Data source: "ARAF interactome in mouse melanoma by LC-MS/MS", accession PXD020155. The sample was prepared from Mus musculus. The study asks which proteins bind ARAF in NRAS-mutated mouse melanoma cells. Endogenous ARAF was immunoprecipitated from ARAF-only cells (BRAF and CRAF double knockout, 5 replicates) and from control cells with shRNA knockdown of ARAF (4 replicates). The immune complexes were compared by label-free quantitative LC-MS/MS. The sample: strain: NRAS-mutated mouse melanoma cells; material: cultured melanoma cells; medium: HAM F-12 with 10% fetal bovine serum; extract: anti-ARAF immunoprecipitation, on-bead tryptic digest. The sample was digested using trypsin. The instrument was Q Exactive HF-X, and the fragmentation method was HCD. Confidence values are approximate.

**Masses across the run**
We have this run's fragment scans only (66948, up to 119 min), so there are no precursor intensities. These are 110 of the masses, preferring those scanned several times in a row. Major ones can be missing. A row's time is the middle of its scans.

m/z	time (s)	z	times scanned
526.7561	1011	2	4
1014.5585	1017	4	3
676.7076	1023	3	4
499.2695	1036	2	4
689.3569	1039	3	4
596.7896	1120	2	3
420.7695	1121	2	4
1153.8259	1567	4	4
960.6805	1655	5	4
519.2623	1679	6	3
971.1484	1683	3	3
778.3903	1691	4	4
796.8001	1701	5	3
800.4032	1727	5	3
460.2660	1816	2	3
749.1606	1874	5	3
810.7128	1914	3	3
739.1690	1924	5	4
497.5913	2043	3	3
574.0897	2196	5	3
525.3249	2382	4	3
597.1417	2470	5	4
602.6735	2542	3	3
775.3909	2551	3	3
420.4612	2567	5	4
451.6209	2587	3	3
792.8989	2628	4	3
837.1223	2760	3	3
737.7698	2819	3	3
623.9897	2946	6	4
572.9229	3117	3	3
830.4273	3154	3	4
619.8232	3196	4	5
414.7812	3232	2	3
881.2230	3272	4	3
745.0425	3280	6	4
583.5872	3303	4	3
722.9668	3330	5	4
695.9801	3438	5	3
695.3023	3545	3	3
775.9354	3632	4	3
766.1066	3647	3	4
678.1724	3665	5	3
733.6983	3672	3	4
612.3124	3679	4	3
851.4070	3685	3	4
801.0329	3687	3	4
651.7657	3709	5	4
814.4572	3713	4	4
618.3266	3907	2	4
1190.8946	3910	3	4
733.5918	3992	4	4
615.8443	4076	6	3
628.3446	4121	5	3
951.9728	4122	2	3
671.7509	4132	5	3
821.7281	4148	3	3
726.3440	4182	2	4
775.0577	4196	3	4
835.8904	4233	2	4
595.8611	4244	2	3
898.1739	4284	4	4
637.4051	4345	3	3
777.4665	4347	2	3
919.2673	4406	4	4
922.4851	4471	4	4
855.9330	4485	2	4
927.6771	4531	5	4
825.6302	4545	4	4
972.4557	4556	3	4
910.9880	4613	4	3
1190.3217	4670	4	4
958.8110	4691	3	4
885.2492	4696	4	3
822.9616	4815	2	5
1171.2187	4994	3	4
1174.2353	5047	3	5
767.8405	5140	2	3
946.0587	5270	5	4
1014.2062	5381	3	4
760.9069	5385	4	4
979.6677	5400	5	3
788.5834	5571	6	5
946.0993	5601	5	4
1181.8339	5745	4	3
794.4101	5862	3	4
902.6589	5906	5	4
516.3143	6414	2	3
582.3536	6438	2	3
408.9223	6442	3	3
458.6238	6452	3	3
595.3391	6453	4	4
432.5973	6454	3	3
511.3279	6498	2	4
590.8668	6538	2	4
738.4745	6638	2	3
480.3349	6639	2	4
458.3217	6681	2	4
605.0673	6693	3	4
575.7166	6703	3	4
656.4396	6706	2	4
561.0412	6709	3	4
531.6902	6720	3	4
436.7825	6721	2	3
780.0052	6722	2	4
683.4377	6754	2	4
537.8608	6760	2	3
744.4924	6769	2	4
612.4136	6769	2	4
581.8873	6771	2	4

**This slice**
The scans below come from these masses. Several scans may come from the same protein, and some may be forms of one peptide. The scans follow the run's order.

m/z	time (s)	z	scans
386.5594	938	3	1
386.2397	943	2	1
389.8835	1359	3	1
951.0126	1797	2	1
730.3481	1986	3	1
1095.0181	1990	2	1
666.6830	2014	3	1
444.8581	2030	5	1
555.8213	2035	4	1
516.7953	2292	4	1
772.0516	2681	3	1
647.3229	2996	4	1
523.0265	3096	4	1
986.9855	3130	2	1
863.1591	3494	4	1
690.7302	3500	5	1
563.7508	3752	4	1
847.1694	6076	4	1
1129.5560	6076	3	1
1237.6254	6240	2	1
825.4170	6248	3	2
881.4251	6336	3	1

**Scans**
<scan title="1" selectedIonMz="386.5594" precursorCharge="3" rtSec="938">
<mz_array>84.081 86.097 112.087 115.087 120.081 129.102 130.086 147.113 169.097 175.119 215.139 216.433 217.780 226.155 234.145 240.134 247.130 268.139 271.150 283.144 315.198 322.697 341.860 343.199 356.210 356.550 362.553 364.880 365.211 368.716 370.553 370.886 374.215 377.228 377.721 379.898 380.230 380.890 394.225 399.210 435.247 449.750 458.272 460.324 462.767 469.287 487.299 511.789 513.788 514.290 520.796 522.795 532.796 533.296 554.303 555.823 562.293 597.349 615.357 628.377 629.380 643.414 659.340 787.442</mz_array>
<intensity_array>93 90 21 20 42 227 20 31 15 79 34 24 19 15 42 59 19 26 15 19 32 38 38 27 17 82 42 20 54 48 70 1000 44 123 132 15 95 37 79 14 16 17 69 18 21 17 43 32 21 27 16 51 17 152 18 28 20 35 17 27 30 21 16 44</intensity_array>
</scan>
Proposed peptide: LEKPKGRDSK, 99%
Source protein: Nucleolin (Ncl, P09405)
Assigned peaks: 129.102 y1-H2O, 84.081 imm(K-NH3), 86.097 imm(L/I), 394.225 y7++, 458.272 y8++, 522.795 y9++, 787.442 y7, 234.145 y2, 215.139 a2, 147.113 y1, 514.290 y9-H2O++ isotope, 112.087 imm(R-NH3), 513.788 y9-H2O++, 462.767 b8++, 562.293 y5, 130.086 y1-NH3

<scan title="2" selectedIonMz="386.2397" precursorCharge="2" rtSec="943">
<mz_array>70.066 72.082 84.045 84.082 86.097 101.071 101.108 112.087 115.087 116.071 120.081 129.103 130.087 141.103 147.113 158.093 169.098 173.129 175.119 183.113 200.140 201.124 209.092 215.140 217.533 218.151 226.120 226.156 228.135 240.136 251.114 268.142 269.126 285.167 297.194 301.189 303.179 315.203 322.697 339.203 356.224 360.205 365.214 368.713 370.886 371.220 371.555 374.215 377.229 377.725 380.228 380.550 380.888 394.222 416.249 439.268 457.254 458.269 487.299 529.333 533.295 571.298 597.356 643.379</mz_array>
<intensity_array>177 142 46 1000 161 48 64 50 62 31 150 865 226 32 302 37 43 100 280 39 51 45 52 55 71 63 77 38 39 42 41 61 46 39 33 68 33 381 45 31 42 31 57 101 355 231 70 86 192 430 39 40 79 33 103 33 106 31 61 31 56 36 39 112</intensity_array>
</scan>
Proposed peptide: KNITPAK, 99%
Source protein: Nucleolin (Ncl, P09405)
Assigned peaks: 84.082 imm(K-NH3), 129.103 y1-H2O, 377.725 parent-NH3++, 315.203 y3, 147.113 y1, 130.087 y1-NH3, 377.229 parent-H2O++, 70.066 imm(P), 86.097 imm(L/I), 643.379 y6, 416.249 y4, 226.120 b2-NH3, 101.108 a1, 218.151 y2, 200.140 y2-H2O, 201.124 y2-NH3, 356.224 b3, 297.194 y3-H2O, 439.268 b4-H2O, 529.333 y5, 339.203 b3-NH3

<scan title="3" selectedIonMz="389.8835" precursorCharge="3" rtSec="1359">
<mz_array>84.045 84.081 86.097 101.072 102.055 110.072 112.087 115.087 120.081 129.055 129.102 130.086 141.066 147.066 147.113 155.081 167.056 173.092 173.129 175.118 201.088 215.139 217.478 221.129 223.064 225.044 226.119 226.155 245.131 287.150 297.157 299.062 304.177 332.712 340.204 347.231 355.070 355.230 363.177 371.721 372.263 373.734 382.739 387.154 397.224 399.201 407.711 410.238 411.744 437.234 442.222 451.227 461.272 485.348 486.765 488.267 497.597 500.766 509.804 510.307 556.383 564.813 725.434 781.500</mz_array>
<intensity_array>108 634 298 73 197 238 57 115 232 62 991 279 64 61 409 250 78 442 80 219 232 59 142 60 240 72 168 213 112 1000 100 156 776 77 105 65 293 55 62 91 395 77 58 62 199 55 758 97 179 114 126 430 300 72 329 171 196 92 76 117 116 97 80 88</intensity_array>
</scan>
Proposed peptide: AEADPQAIPKK, 99%
Source protein: Methyl-CpG-binding protein 2 (Mecp2, Q9Z2D6)
Assigned peaks: 129.102 y1-H2O, 84.081 imm(K-NH3), 173.092 a2, 147.113 y1, 372.263 y3, 86.097 imm(L/I), 130.086 y1-NH3, 201.088 b2, 102.055 imm(E), 556.383 y5, 84.045 imm(E-H2O), 781.500 y7, 101.072 imm(Q), 485.348 y4, 387.154 b4, 382.739 y7-NH3++, 355.230 y3-NH3

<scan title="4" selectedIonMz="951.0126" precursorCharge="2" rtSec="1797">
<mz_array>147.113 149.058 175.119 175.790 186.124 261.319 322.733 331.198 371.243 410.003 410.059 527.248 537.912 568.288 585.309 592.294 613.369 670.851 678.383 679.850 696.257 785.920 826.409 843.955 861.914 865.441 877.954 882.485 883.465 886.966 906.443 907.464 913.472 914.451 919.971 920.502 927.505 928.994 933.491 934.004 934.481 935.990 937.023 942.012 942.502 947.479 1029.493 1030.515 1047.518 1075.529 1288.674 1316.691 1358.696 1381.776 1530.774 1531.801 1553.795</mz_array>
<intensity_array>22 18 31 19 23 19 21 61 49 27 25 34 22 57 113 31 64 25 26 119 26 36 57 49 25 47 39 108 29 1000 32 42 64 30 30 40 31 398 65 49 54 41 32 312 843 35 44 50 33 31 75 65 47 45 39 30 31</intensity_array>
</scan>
Proposed peptide: TIRLELQGSNSRSQPSK, 90%
Source protein: Nucleolin (Ncl, P09405)
Assigned peaks: 942.502 parent-NH3++, 942.012 parent-H2O++, 1288.674 y12, 613.369 b5, 331.198 y3, 843.955 y15++, 371.243 b3, 1029.493 y10-H2O, 877.954 b16++, 1530.774 y14, 785.920 b14++, 1047.518 y10, 1553.795 b14-NH3, 678.383 b12++, 147.113 y1

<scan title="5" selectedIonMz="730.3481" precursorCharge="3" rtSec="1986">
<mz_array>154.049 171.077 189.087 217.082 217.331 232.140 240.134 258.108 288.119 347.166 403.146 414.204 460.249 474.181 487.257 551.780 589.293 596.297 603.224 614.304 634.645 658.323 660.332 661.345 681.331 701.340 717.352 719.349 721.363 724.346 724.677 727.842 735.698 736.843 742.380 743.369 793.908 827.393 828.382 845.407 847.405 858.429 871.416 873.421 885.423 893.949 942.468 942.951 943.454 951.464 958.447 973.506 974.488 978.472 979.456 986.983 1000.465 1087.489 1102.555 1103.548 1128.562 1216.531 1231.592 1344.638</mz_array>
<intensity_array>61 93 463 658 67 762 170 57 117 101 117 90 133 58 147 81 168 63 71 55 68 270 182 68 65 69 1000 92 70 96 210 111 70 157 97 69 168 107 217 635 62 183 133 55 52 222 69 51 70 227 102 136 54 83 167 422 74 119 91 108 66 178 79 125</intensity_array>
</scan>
Proposed peptide: SEADAEKNLEEKQGAEIDGR, 99%
Source protein: Nucleolin (Ncl, P09405)
Assigned peaks: 717.352 y7, 232.140 y2, 217.082 b2, 845.407 y8, 189.087 a2, 986.983 y18++, 658.323 y18+++, 951.464 y17++, 893.949 y16++, 828.382 y8-NH3, 724.677 parent-NH3+++, 858.429 y15++, 660.332 y6, 1216.531 b11, 793.908 y14++, 589.293 y5, 979.456 b18++, 736.843 b13++, 487.257 y9++, 973.506 y9, 460.249 y4, 1344.638 b12, 1087.489 b10, 403.146 b4, 288.119 b3, 727.842 b13-H2O++, 1103.548 y10 isotope, 827.393 y8-H2O, 958.447 b9, 347.166 y3, 724.346 parent-H2O+++, 1102.555 y10, 414.204 y8-H2O++, 978.472 y18-NH3++, 551.780 y10++, 1231.592 y11, 603.224 b6, 943.454 y17-NH3++ isotope, 701.340 y19+++, 634.645 y17+++, 474.181 b5, 258.108 int. ADA, 942.951 y17-NH3++

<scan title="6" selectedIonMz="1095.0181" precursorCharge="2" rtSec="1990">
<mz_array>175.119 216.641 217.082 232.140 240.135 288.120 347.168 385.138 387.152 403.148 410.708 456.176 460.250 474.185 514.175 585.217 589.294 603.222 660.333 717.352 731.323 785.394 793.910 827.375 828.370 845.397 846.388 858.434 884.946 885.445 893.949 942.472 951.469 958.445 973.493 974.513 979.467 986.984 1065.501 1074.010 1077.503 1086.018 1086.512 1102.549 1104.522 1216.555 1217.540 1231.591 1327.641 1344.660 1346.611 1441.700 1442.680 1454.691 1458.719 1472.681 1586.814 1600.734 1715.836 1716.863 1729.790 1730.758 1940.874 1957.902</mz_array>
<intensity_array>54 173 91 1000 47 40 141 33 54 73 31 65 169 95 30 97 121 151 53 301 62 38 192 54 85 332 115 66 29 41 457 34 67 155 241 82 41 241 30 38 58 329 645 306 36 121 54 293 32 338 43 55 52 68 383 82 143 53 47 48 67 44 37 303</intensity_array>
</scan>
The same neutral mass as scan 5, at another charge and at about the same time. Shared peaks include that scan's y9, y10, y11, y14++, y15++, y16++, y17++ and y18++.
Proposed peptide: SEADAEKNLEEKQGAEIDGR, 99%
Source protein: Nucleolin (Ncl, P09405)
Assigned peaks: 232.140 y2, 1086.512 parent-NH3++, 893.949 y16++, 1458.719 y13, 1344.660 y12, 1086.018 parent-H2O++, 1102.549 y10, 1957.902 b18, 717.352 y7, 1231.591 y11, 986.984 y18++, 973.493 y9, 793.910 y14++, 460.250 y4, 958.445 b9, 603.222 b6, 1586.814 y14, 347.168 y3, 589.294 y5, 585.217 b6-H2O, 474.185 b5, 217.082 b2, 1472.681 b13, 403.148 b4, 1454.691 b13-H2O, 1729.790 b16, 951.469 y17++, 858.434 y15++, 456.176 b5-H2O, 731.323 b7, 1441.700 y13-NH3, 175.119 y1, 387.152 int. EADA, 1600.734 b15, 660.333 y6, 1715.836 y15, 979.467 b18++, 885.445 y16-NH3++, 288.120 b3, 785.394 y14-NH3++, 1940.874 b18-NH3, 942.472 y17-H2O++, 385.138 b4-H2O, 1327.641 y12-NH3, 884.946 y16-H2O++

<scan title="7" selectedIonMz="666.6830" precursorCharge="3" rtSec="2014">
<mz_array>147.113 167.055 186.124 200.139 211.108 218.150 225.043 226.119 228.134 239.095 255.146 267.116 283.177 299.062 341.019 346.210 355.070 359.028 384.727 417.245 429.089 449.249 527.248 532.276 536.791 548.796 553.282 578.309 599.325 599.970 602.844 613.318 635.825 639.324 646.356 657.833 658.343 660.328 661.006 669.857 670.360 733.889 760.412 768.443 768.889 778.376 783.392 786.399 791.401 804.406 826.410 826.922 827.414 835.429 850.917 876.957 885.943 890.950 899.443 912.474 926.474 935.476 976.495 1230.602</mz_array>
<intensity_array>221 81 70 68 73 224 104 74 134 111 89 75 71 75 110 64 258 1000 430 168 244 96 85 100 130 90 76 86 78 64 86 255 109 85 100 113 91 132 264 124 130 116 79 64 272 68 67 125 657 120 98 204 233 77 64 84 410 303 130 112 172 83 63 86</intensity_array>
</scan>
Proposed peptide: RRLVQDEAQELQDAQAK, 99%
Source protein: Melanoma-associated antigen B4 (Mageb4, A2A9R3)
Assigned peaks: 791.401 b13++, 384.727 b6++, 890.950 b15++, 661.006 parent-NH3+++, 613.318 b10++, 218.150 y2, 147.113 y1, 826.922 b14++, 926.474 b16++, 417.245 y4, 228.134 int. VQ, 660.328 y6, 670.360 b11++ isotope, 669.857 b11++, 733.889 b12++, 912.474 y16-H2O++, 532.276 y5, 449.249 b7++, 548.796 b9++, 1230.602 y11, 200.139 y2-H2O, 346.210 y3, 768.443 b6

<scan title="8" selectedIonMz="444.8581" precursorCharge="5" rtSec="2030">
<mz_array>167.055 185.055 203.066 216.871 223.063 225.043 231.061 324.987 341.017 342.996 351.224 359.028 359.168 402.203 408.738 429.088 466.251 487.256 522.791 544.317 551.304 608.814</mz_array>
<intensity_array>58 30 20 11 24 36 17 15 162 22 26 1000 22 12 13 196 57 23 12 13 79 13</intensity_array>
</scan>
Proposed peptide: RISHEVSPVKPIAVREFQK, 60%; else none of these, 40%
Source protein: DISP complex protein LRCH3 (Lrch3, Q8BVU0), if the peptide is right
Assigned peaks: 544.317 y9++

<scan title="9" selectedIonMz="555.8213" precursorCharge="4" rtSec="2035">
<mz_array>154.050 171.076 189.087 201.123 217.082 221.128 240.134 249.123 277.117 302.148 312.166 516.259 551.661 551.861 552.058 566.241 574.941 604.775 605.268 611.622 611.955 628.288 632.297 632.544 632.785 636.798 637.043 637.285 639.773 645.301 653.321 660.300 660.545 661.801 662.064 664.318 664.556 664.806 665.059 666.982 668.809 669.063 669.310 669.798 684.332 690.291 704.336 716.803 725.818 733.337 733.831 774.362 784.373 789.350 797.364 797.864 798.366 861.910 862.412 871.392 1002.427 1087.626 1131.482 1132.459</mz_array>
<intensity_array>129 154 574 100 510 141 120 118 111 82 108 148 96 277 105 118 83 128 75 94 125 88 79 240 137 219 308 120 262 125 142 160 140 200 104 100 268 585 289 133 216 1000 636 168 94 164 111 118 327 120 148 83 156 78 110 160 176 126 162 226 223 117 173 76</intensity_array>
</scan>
Proposed peptide: RISHEVSPVKPIAVREFQK, 60%; else none of these, 40%
Source protein: DISP complex protein LRCH3 (Lrch3, Q8BVU0), if the peptide is right
Assigned peaks: 1087.626 y9, 312.166 b5++
Likely co-fragmented peptide: SEATFEMSMHHTMK (3+, m/z 556.24): 217.082 b2, 516.259 y4, 653.321 y5, 871.392 y7, 1002.427 y8, 1131.482 y9

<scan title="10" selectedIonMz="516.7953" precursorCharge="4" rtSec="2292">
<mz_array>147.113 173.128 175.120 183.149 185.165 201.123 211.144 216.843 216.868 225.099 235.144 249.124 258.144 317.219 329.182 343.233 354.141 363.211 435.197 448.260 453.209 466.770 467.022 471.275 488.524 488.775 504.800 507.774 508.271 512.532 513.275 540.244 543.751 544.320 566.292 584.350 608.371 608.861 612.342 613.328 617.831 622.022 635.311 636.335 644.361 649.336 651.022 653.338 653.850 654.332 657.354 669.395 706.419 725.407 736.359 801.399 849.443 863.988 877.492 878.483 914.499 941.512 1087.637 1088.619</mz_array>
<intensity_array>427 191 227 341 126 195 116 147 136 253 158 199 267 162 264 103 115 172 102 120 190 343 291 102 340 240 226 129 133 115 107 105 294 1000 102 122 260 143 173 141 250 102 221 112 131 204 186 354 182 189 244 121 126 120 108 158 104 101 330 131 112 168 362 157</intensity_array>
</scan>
Proposed peptide: ISHEVSPVKPIAVREFQK, 99%
Source protein: DISP complex protein LRCH3 (Lrch3, Q8BVU0)
Assigned peaks: 544.320 y9++, 147.113 y1, 1087.637 y9, 653.338 b6, 466.770 y16++++, 488.524 y17++++, 877.492 y7, 467.022 y16++++ isotope, 258.144 y2-NH3, 608.371 y10++, 488.775 y17++++ isotope, 635.311 b6-H2O, 201.123 b2, 173.128 a2, 453.209 int. SHEV, 651.022 y17+++, 363.211 y9+++, 706.419 y12++, 354.141 int. SHE, 512.532 parent-NH3++++, 849.443 b8, 566.292 b5, 622.022 y16+++, 863.988 y15++

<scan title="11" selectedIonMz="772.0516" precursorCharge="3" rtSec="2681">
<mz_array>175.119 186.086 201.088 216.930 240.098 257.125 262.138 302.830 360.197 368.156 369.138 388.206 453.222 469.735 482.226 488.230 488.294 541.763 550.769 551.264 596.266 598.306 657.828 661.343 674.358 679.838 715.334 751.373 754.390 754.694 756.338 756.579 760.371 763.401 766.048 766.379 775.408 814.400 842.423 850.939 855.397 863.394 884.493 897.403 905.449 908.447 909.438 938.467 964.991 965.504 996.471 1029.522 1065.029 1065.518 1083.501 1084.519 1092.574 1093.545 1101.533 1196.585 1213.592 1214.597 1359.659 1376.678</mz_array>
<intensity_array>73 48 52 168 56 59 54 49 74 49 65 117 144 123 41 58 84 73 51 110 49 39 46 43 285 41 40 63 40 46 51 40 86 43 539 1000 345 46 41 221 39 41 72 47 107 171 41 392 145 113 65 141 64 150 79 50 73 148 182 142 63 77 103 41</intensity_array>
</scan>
Proposed peptide: QGAEIDGRSVSLYYTGEKGQR, 99%
Source protein: Nucleolin (Ncl, P09405)
Assigned peaks: 766.379 parent-NH3+++, 766.048 parent-H2O+++, 938.467 y8, 775.408 y7, 674.358 y6, 850.939 y15++, 1101.533 y9, 908.447 y16++, 1093.545 y20++, 964.991 y17++, 1196.585 b12-NH3, 1029.522 y18++, 469.735 y8++, 388.206 y7++, 551.264 y9++, 1359.659 b13-NH3, 488.294 y4, 1083.501 b11-NH3, 1214.597 y10, 360.197 y3, 541.763 b11-H2O++, 175.119 y1, 996.471 b10-NH3, 369.138 b4-NH3, 1065.029 y19++, 257.125 b3, 240.098 b3-NH3, 201.088 int. AE, 550.769 b11++, 1084.519 y9-NH3, 596.266 b6-H2O, 368.156 b4-H2O, 186.086 b2, 897.403 b9-NH3, 842.423 y15-NH3++, 679.838 b13-H2O++, 482.226 b5-NH3, 1376.678 b13, 598.306 b12-H2O++

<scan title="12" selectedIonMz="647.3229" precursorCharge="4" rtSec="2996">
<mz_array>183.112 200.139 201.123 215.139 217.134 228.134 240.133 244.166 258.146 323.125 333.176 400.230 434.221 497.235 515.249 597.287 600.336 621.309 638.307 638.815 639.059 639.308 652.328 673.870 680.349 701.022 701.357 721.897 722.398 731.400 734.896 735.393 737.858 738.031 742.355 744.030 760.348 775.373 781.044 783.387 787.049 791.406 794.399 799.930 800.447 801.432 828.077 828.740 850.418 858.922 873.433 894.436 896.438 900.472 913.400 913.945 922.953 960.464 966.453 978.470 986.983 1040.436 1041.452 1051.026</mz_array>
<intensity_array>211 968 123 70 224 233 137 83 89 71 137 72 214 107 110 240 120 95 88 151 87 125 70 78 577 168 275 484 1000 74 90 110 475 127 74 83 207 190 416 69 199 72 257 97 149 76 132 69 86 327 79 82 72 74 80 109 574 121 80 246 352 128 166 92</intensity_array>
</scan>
Proposed peptide: NLEEKQGAEIDGRSVSLYYTGEK, 99%
Source protein: Nucleolin (Ncl, P09405)
Assigned peaks: 200.139 a2, 680.349 y12++, 922.953 y17++, 737.858 y13++, 986.983 y18++, 858.922 y15++, 701.357 y19+++ isotope, 794.399 y14++, 978.470 y18-NH3++, 597.287 y5, 228.134 b2, 434.221 y4, 183.112 int. SL-H2O, 760.348 y6, 787.049 y21+++, 701.022 y19+++, 333.176 y3, 201.123 int. SL, 960.464 y8, 913.945 y17-H2O++, 1051.026 y19++, 258.146 y2-H2O, 850.418 y15-NH3++, 744.030 y20+++, 894.436 y16++, 873.433 y7, 400.230 int. GRSV

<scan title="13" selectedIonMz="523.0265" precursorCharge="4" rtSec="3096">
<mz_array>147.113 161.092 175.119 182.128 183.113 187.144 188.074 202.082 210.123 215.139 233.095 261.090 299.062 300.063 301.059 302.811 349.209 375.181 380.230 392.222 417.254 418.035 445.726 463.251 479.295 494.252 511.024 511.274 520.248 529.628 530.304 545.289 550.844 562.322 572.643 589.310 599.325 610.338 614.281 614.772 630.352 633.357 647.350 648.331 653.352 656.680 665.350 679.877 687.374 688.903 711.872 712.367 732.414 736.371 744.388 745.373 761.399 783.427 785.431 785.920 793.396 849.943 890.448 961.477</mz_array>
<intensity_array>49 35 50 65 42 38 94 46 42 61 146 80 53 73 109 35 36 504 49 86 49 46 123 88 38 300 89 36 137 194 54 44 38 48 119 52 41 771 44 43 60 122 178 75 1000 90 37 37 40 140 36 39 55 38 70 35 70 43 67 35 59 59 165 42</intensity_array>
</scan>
Proposed peptide: MEIEGRTIRLELQGSNSR, 99%
Source protein: Nucleolin (Ncl, P09405)
Assigned peaks: 653.352 y17+++, 610.338 y16+++, 529.628 y14+++, 233.095 a2, 520.248 y5, 445.726 y8++, 572.643 y15+++, 261.090 b2, 761.399 y7, 785.431 b13++, 215.139 int. TI, 849.943 y15-NH3++, 175.119 y1, 202.082 int. SN, 687.374 y12++, 187.144 int. TI-CO

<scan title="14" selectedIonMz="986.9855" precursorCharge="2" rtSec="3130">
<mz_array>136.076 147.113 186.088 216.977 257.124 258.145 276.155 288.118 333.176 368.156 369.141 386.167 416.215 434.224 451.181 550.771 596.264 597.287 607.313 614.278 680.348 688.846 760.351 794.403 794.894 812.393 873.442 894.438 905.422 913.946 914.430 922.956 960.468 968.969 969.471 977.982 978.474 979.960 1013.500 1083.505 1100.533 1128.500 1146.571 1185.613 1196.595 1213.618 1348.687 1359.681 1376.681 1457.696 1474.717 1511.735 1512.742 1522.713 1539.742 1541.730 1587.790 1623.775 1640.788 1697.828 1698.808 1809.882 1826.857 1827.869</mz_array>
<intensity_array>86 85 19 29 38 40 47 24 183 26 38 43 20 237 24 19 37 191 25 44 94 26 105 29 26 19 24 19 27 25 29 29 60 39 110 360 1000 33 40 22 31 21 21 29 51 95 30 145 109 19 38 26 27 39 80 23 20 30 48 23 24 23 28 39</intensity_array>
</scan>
Against scan 11, this peptide measures about 341.18 Da lighter. Shared peaks include scan 11's b2, b3, b11++ and b13. Moved by the same mass: scan 11's y4 to 147.113 (y1 here), y6 to 333.176 (y3 here), y7 to 434.224 (y4 here), y8 to 597.287 (y5 here), y9 to 760.351 (y6 here).
Proposed peptide: QGAEIDGRSVSLYYTGEK, 99%
Source protein: Nucleolin (Ncl, P09405)
Assigned peaks: 978.474 parent-NH3++, 977.982 parent-H2O++, 434.224 y4, 597.287 y5, 333.176 y3, 1359.681 y12, 1376.681 b13, 760.351 y6, 1213.618 b12, 680.348 y12++, 136.076 imm(Y), 147.113 y1, 1539.742 b14, 960.468 y8, 1196.595 b12-NH3, 1640.788 b15, 276.155 y2, 614.278 b6, 386.167 b4, 258.145 y2-H2O, 1013.500 b10, 1827.869 y17-NH3, 1522.713 b14-NH3, 369.141 b4-NH3, 1474.717 y13, 257.124 b3, 596.264 b6-H2O, 1100.533 b11, 1623.775 b15-NH3, 1348.687 a13, 922.956 y17++, 794.403 y14++, 914.430 b9, 1826.857 b17, 905.422 b17-NH3++, 688.846 b13++, 368.156 b4-H2O, 607.313 b12++, 288.118 int. TGE, 451.181 int. YTGE, 873.442 y7, 1697.828 b16, 1083.505 b11-NH3, 1146.571 y10, 1587.790 y14, 416.215 y4-H2O, 812.393 b15-NH3++, 186.088 b2, 550.771 b11++, 1457.696 y13-NH3, 894.438 y16++

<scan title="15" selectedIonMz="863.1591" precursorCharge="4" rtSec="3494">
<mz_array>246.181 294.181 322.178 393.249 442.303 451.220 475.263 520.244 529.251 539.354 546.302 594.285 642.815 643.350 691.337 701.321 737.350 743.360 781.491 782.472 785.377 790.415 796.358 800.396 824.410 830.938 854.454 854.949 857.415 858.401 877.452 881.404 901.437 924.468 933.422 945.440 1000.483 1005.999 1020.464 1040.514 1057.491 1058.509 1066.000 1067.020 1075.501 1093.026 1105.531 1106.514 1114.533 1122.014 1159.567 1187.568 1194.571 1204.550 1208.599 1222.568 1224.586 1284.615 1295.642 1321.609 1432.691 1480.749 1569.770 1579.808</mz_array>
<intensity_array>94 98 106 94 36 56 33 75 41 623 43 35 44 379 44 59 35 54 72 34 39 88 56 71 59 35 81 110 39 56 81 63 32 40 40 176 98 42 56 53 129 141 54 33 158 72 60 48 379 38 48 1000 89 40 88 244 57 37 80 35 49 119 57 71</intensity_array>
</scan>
Proposed peptide: SENRVDVTSSFPMTETVHHSPAYSFPAATQR, 99%
Source protein: DISP complex protein LRCH3 (Lrch3, Q8BVU0)
Assigned peaks: 643.350 y6, 1114.533 y20++, 1222.568 b11, 1075.501 b10, 1057.491 b10-H2O, 322.178 y6++, 1000.483 y18++, 1194.571 a11, 790.415 y7, 1208.599 y11, 877.452 y8, 1295.642 y12, 800.396 b7, 1105.531 y20-H2O++, 701.321 b6, 1569.770 y14, 451.220 b8++, 858.401 b23+++, 1066.000 y19++, 743.360 y20+++, 1040.514 y9, 1432.691 y13, 546.302 y5, 529.251 b10-H2O++, 1204.550 b11-H2O, 785.377 y14++, 1321.609 b24-H2O++, 475.263 y4, 901.437 b8
Likely co-fragmented peptide: RWIGSETDLEPPVVK (2+, m/z 863.46): 246.181 y2, 442.303 y4, 539.354 y5, 945.440 b8, 1187.568 b10, 1284.615 b11, 1480.749 b13, 1579.808 b14

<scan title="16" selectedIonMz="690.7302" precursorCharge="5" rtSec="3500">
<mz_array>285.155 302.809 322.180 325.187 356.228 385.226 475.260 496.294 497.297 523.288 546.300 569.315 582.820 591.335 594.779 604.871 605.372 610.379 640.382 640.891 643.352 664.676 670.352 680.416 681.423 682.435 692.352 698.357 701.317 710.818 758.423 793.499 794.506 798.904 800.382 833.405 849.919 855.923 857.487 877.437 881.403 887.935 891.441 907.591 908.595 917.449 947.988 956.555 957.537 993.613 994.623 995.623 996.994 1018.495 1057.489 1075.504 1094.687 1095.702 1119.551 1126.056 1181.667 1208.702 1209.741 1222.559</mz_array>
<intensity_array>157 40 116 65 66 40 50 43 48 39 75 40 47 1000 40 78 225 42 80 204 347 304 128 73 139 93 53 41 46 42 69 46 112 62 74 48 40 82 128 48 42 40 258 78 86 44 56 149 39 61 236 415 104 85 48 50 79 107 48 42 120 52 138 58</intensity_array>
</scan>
Same neutral mass as scan 15, in a different charge state and at about the same time. The peaks in common include that scan's b7, b10, b11, y4, y5, y6, y6++ and y8.
Proposed peptide: SENRVDVTSSFPMTETVHHSPAYSFPAATQR, 90%
Source protein: DISP complex protein LRCH3 (Lrch3, Q8BVU0)
Assigned peaks: 643.352 y6, 322.180 y6++, 546.300 y5, 800.382 b7, 1222.559 b11, 1075.504 b10, 475.260 y4, 877.437 y8, 1057.489 b10-H2O, 701.317 b6

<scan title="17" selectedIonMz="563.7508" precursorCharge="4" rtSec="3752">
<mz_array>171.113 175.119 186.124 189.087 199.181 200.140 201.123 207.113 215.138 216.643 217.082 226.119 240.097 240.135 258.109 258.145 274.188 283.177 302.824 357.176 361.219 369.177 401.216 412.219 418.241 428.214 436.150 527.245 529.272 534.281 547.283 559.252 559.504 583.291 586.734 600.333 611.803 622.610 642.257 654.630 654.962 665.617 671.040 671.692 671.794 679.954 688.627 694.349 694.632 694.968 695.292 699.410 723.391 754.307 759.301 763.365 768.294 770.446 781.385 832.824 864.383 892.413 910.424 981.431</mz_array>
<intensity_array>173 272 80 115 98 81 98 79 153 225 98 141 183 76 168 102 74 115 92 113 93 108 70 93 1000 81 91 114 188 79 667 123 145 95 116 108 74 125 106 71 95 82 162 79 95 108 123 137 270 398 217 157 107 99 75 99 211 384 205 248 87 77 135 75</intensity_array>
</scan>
Proposed peptide: GLSEDTTEETLKESFEGSVR + a calcium ion in place of two protons (+37.947 Da) (site open), 90%
Source protein: Nucleolin (Ncl, P09405)
Assigned peaks: 418.241 y4, 547.283 y5, 694.968 y18+++ isotope, 175.119 y1, 694.632 y18+++, 781.385 y7, 529.272 y5-H2O, 171.113 b2, 215.138 int. TL, 559.504 parent-H2O++++ isotope, 694.349 y6, 910.424 y8, 559.252 parent-H2O++++, 189.087 int. DT-CO, 258.145 b3, 217.082 int. DT, 201.123 int. LS, 671.794 b12++, 361.219 y3, 665.617 y17+++, 892.413 y8-H2O, 240.135 b3-H2O, 274.188 y2, 401.216 y4-NH3

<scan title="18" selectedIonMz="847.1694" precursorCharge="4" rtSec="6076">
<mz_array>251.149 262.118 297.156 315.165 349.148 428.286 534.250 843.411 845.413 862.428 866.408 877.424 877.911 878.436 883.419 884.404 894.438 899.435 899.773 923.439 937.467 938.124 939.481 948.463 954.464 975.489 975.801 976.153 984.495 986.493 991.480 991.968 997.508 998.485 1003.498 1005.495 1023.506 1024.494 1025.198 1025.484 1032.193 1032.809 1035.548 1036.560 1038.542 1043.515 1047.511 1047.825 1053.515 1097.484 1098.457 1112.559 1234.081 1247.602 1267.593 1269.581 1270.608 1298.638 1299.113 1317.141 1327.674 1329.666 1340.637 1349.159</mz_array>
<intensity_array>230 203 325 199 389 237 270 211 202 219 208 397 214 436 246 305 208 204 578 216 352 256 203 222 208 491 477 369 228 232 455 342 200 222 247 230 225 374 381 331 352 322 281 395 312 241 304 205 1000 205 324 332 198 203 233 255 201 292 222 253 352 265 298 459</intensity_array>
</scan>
Proposed peptide: NLSFNITEDELKEVFEDAM[Oxidation]EIRLVSQDGK, 90%
Source protein: Nucleolin (Ncl, P09405)
Assigned peaks: 1053.515 y27+++, 899.773 y23+++, 975.489 y25+++, 1349.159 y23++, 991.480 y17++, 877.424 y15++, 349.148 int. SFN, 1024.494 y26+++, 937.467 y24+++, 297.156 b3-H2O, 1340.637 y23-NH3++, 1298.638 y22++, 534.250 y5, 315.165 b3, 1234.081 y21++

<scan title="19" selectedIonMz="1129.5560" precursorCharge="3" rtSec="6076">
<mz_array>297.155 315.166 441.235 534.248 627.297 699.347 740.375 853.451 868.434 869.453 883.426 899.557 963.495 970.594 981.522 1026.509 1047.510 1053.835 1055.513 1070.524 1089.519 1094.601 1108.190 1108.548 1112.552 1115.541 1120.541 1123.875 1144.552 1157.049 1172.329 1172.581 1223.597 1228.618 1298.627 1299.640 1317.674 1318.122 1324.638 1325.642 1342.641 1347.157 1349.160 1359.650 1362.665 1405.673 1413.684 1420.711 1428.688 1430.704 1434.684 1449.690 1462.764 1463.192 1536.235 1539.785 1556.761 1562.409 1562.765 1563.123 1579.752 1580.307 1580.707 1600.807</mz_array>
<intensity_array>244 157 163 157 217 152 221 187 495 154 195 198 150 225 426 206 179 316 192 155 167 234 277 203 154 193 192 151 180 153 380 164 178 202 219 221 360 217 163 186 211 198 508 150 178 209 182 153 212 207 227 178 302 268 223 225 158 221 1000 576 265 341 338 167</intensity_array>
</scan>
Proposed peptide: NLSFNITEDELKEVFEDAM[Oxidation]EIRLVSQDGK isolated at M+1, 85%; else none of these, 15%
Source protein: Nucleolin (Ncl, P09405)
Assigned peaks: 1349.160 y23++, 868.434 y15-H2O++, 1579.752 y27++, 297.155 b3-H2O, 1536.235 y26++, 1298.627 y22++, 1405.673 y24++, 1055.513 y18++, 315.166 b3, 534.248 y5

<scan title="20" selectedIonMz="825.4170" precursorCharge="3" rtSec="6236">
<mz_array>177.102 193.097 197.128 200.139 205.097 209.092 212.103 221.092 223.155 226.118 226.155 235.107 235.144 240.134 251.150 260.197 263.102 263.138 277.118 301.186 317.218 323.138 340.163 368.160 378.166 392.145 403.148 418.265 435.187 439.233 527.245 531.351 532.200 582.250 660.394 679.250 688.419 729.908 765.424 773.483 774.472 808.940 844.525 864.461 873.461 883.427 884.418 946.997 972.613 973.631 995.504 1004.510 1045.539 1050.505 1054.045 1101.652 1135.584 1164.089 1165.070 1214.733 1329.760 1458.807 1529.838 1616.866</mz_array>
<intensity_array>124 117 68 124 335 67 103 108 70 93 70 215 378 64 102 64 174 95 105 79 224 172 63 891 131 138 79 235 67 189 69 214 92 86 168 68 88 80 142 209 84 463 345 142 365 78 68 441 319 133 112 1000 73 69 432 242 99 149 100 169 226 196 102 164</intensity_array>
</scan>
Proposed peptide: FGYVDFESAEDLEKALELTGLK, 99%
Source protein: Nucleolin (Ncl, P09405)
Assigned peaks: 1004.510 y18++, 368.160 b3, 808.940 y15++, 946.997 y17++, 1054.045 y19++, 235.144 int. YV-CO, 873.461 y16++, 205.097 b2, 972.613 y9, 1101.652 y10, 418.265 y4, 1329.760 y12, 317.218 y3, 235.107 int. DF-CO, 531.351 y5, 773.483 y7, 1458.807 y13, 263.102 int. DF, 1214.733 y11, 660.394 y6, 1616.866 y15, 1164.089 y21++, 864.461 y16-H2O++, 765.424 y14++, 392.145 int. DFE, 378.166 int. YVD, 177.102 a2, 200.139 int. KA, 193.097 int. GY-CO, 995.504 y18-H2O++, 221.092 int. GY, 277.118 int. FE, 1529.838 y14, 1135.584 y20++, 263.138 int. YV, 582.250 b5, 729.908 y13++, 403.148 int. SAED, 1045.539 y19-NH3++, 435.187 int. GYVD, 260.197 y2, 340.163 a3

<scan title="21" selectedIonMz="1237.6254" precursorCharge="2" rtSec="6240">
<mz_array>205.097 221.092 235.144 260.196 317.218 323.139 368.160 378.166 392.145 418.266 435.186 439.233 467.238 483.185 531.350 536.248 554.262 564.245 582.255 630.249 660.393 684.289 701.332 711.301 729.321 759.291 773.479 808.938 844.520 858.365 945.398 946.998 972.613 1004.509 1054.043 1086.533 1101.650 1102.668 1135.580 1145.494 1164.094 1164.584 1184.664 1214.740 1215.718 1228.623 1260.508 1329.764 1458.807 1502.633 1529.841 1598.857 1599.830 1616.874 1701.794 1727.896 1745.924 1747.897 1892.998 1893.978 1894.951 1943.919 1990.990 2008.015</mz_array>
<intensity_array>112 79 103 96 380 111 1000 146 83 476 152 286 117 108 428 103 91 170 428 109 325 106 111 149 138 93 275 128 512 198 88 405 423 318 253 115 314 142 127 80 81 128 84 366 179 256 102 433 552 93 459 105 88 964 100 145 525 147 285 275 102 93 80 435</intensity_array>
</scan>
Same neutral mass as scan 20, at another charge and at about the same time. Recurring here: scan 20's y14, y15, y15++, y17++, y18++, y19++, y20++ and y21++.
Proposed peptide: FGYVDFESAEDLEKALELTGLK, 99%
Source protein: Nucleolin (Ncl, P09405)
Assigned peaks: 368.160 b3, 1616.874 y15, 1458.807 y13, 1745.924 y16, 844.520 y8, 418.266 y4, 1529.841 y14, 2008.015 y18, 1329.764 y12, 531.350 y5, 582.255 b5, 972.613 y9, 946.998 y17++, 317.218 y3, 1214.740 y11, 660.393 y6, 1004.509 y18++, 1101.650 y10, 1892.998 y17, 773.479 y7, 1228.623 parent-H2O++, 1054.043 y19++, 858.365 b7, 564.245 b5-H2O, 435.186 int. GYVD, 378.166 int. YVD, 1727.896 y16-H2O, 729.321 b6, 1164.584 b21++, 808.938 y15++, 1135.580 y20++, 205.097 b2, 701.332 a6, 1598.857 y15-H2O, 1260.508 b11, 260.196 y2, 1943.919 b17, 1502.633 b13, 554.262 a5, 945.398 b8, 1599.830 y15-NH3, 392.145 int. DFE, 1164.094 y21++, 1145.494 b10, 1990.990 y18-NH3, 221.092 int. GY

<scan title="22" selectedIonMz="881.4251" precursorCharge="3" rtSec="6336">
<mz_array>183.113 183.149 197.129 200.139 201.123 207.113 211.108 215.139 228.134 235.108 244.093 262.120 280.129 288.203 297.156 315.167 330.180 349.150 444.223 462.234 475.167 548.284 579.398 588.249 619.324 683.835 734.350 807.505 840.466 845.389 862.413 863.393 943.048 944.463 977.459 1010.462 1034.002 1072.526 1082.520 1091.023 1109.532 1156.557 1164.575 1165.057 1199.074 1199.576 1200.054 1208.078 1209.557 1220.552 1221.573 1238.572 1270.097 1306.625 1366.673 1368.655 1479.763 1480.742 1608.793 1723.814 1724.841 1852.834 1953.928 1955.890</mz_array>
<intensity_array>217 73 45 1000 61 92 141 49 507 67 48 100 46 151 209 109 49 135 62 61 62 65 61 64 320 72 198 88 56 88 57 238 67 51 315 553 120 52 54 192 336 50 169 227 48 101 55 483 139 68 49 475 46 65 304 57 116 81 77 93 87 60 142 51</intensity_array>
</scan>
Proposed peptide: NLSFNITEDELKEVFEDAMEIR, 99%
Source protein: Nucleolin (Ncl, P09405)
Assigned peaks: 200.139 a2, 1010.462 y8, 228.134 b2, 1208.078 y20++, 1238.572 y10, 1109.532 y9, 619.324 y5, 977.459 y16++, 1366.673 y11, 863.393 y7, 183.113 int. LS-H2O, 297.156 b3-H2O, 734.350 y6, 1091.023 y18++, 288.203 y2, 1953.928 y16, 211.108 b2-NH3, 349.150 int. SFN, 1034.002 y17++, 1479.763 y12, 315.167 b3, 1199.576 y20-H2O++ isotope, 262.120 int. FN, 1723.814 y14, 207.113 int. SF-CO, 845.389 y7-H2O, 1608.793 y13, 683.835 y11++, 1220.552 y10-H2O, 235.108 int. SF, 548.284 y4, 475.167 int. TEDE, 444.223 b4-H2O, 201.123 int. LS, 462.234 b4, 862.413 y14++, 215.139 int. IT, 1199.074 y20-H2O++, 197.129 int. IT-H2O

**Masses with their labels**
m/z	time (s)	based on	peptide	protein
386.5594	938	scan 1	LEKPKGRDSK	Ncl
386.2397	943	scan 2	KNITPAK	Ncl
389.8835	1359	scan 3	AEADPQAIPKK	Mecp2
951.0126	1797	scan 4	TIRLELQGSNSRSQPSK	Ncl
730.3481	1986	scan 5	SEADAEKNLEEKQGAEIDGR	Ncl
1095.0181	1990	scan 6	SEADAEKNLEEKQGAEIDGR	Ncl
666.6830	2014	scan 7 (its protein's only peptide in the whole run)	RRLVQDEAQELQDAQAK	Mageb4 (rests on one peptide)
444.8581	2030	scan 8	RISHEVSPVKPIAVREFQK (uncertain)	Lrch3, if the peptide is right
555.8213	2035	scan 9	RISHEVSPVKPIAVREFQK (uncertain)	Lrch3, if the peptide is right
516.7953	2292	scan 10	ISHEVSPVKPIAVREFQK	Lrch3
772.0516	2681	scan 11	QGAEIDGRSVSLYYTGEKGQR	Ncl
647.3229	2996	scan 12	NLEEKQGAEIDGRSVSLYYTGEK	Ncl
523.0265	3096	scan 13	MEIEGRTIRLELQGSNSR	Ncl
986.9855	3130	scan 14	QGAEIDGRSVSLYYTGEK	Ncl
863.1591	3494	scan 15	SENRVDVTSSFPMTETVHHSPAYSFPAATQR	Lrch3
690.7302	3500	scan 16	SENRVDVTSSFPMTETVHHSPAYSFPAATQR	Lrch3
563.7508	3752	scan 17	GLSEDTTEETLKESFEGSVR + a calcium ion in place of two protons (+37.947 Da) (site open)	Ncl
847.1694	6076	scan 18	NLSFNITEDELKEVFEDAM[Oxidation]EIRLVSQDGK	Ncl
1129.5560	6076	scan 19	NLSFNITEDELKEVFEDAM[Oxidation]EIRLVSQDGK isolated at M+1	Ncl
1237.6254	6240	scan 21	FGYVDFESAEDLEKALELTGLK	Ncl
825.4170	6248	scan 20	FGYVDFESAEDLEKALELTGLK	Ncl
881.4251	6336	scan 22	NLSFNITEDELKEVFEDAMEIR	Ncl

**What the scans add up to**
- Scans 1, 2, 4, 5, 6, 11, 12, 13, 14, 17, 18, 19, 20, 21 and 22: 12 peptides of Nucleolin (Ncl, P09405). These scans cover residues 96-102, 351-372, 380-389, 401-429, 440-472, 547-569 and 575-594 of its 707 residues.
- Scans 10, 15 and 16: 2 peptides of DISP complex protein LRCH3 (Lrch3, Q8BVU0). These scans cover residues 414-431 and 570-600 of its 778 residues. Scans 8 and 9 may belong here too.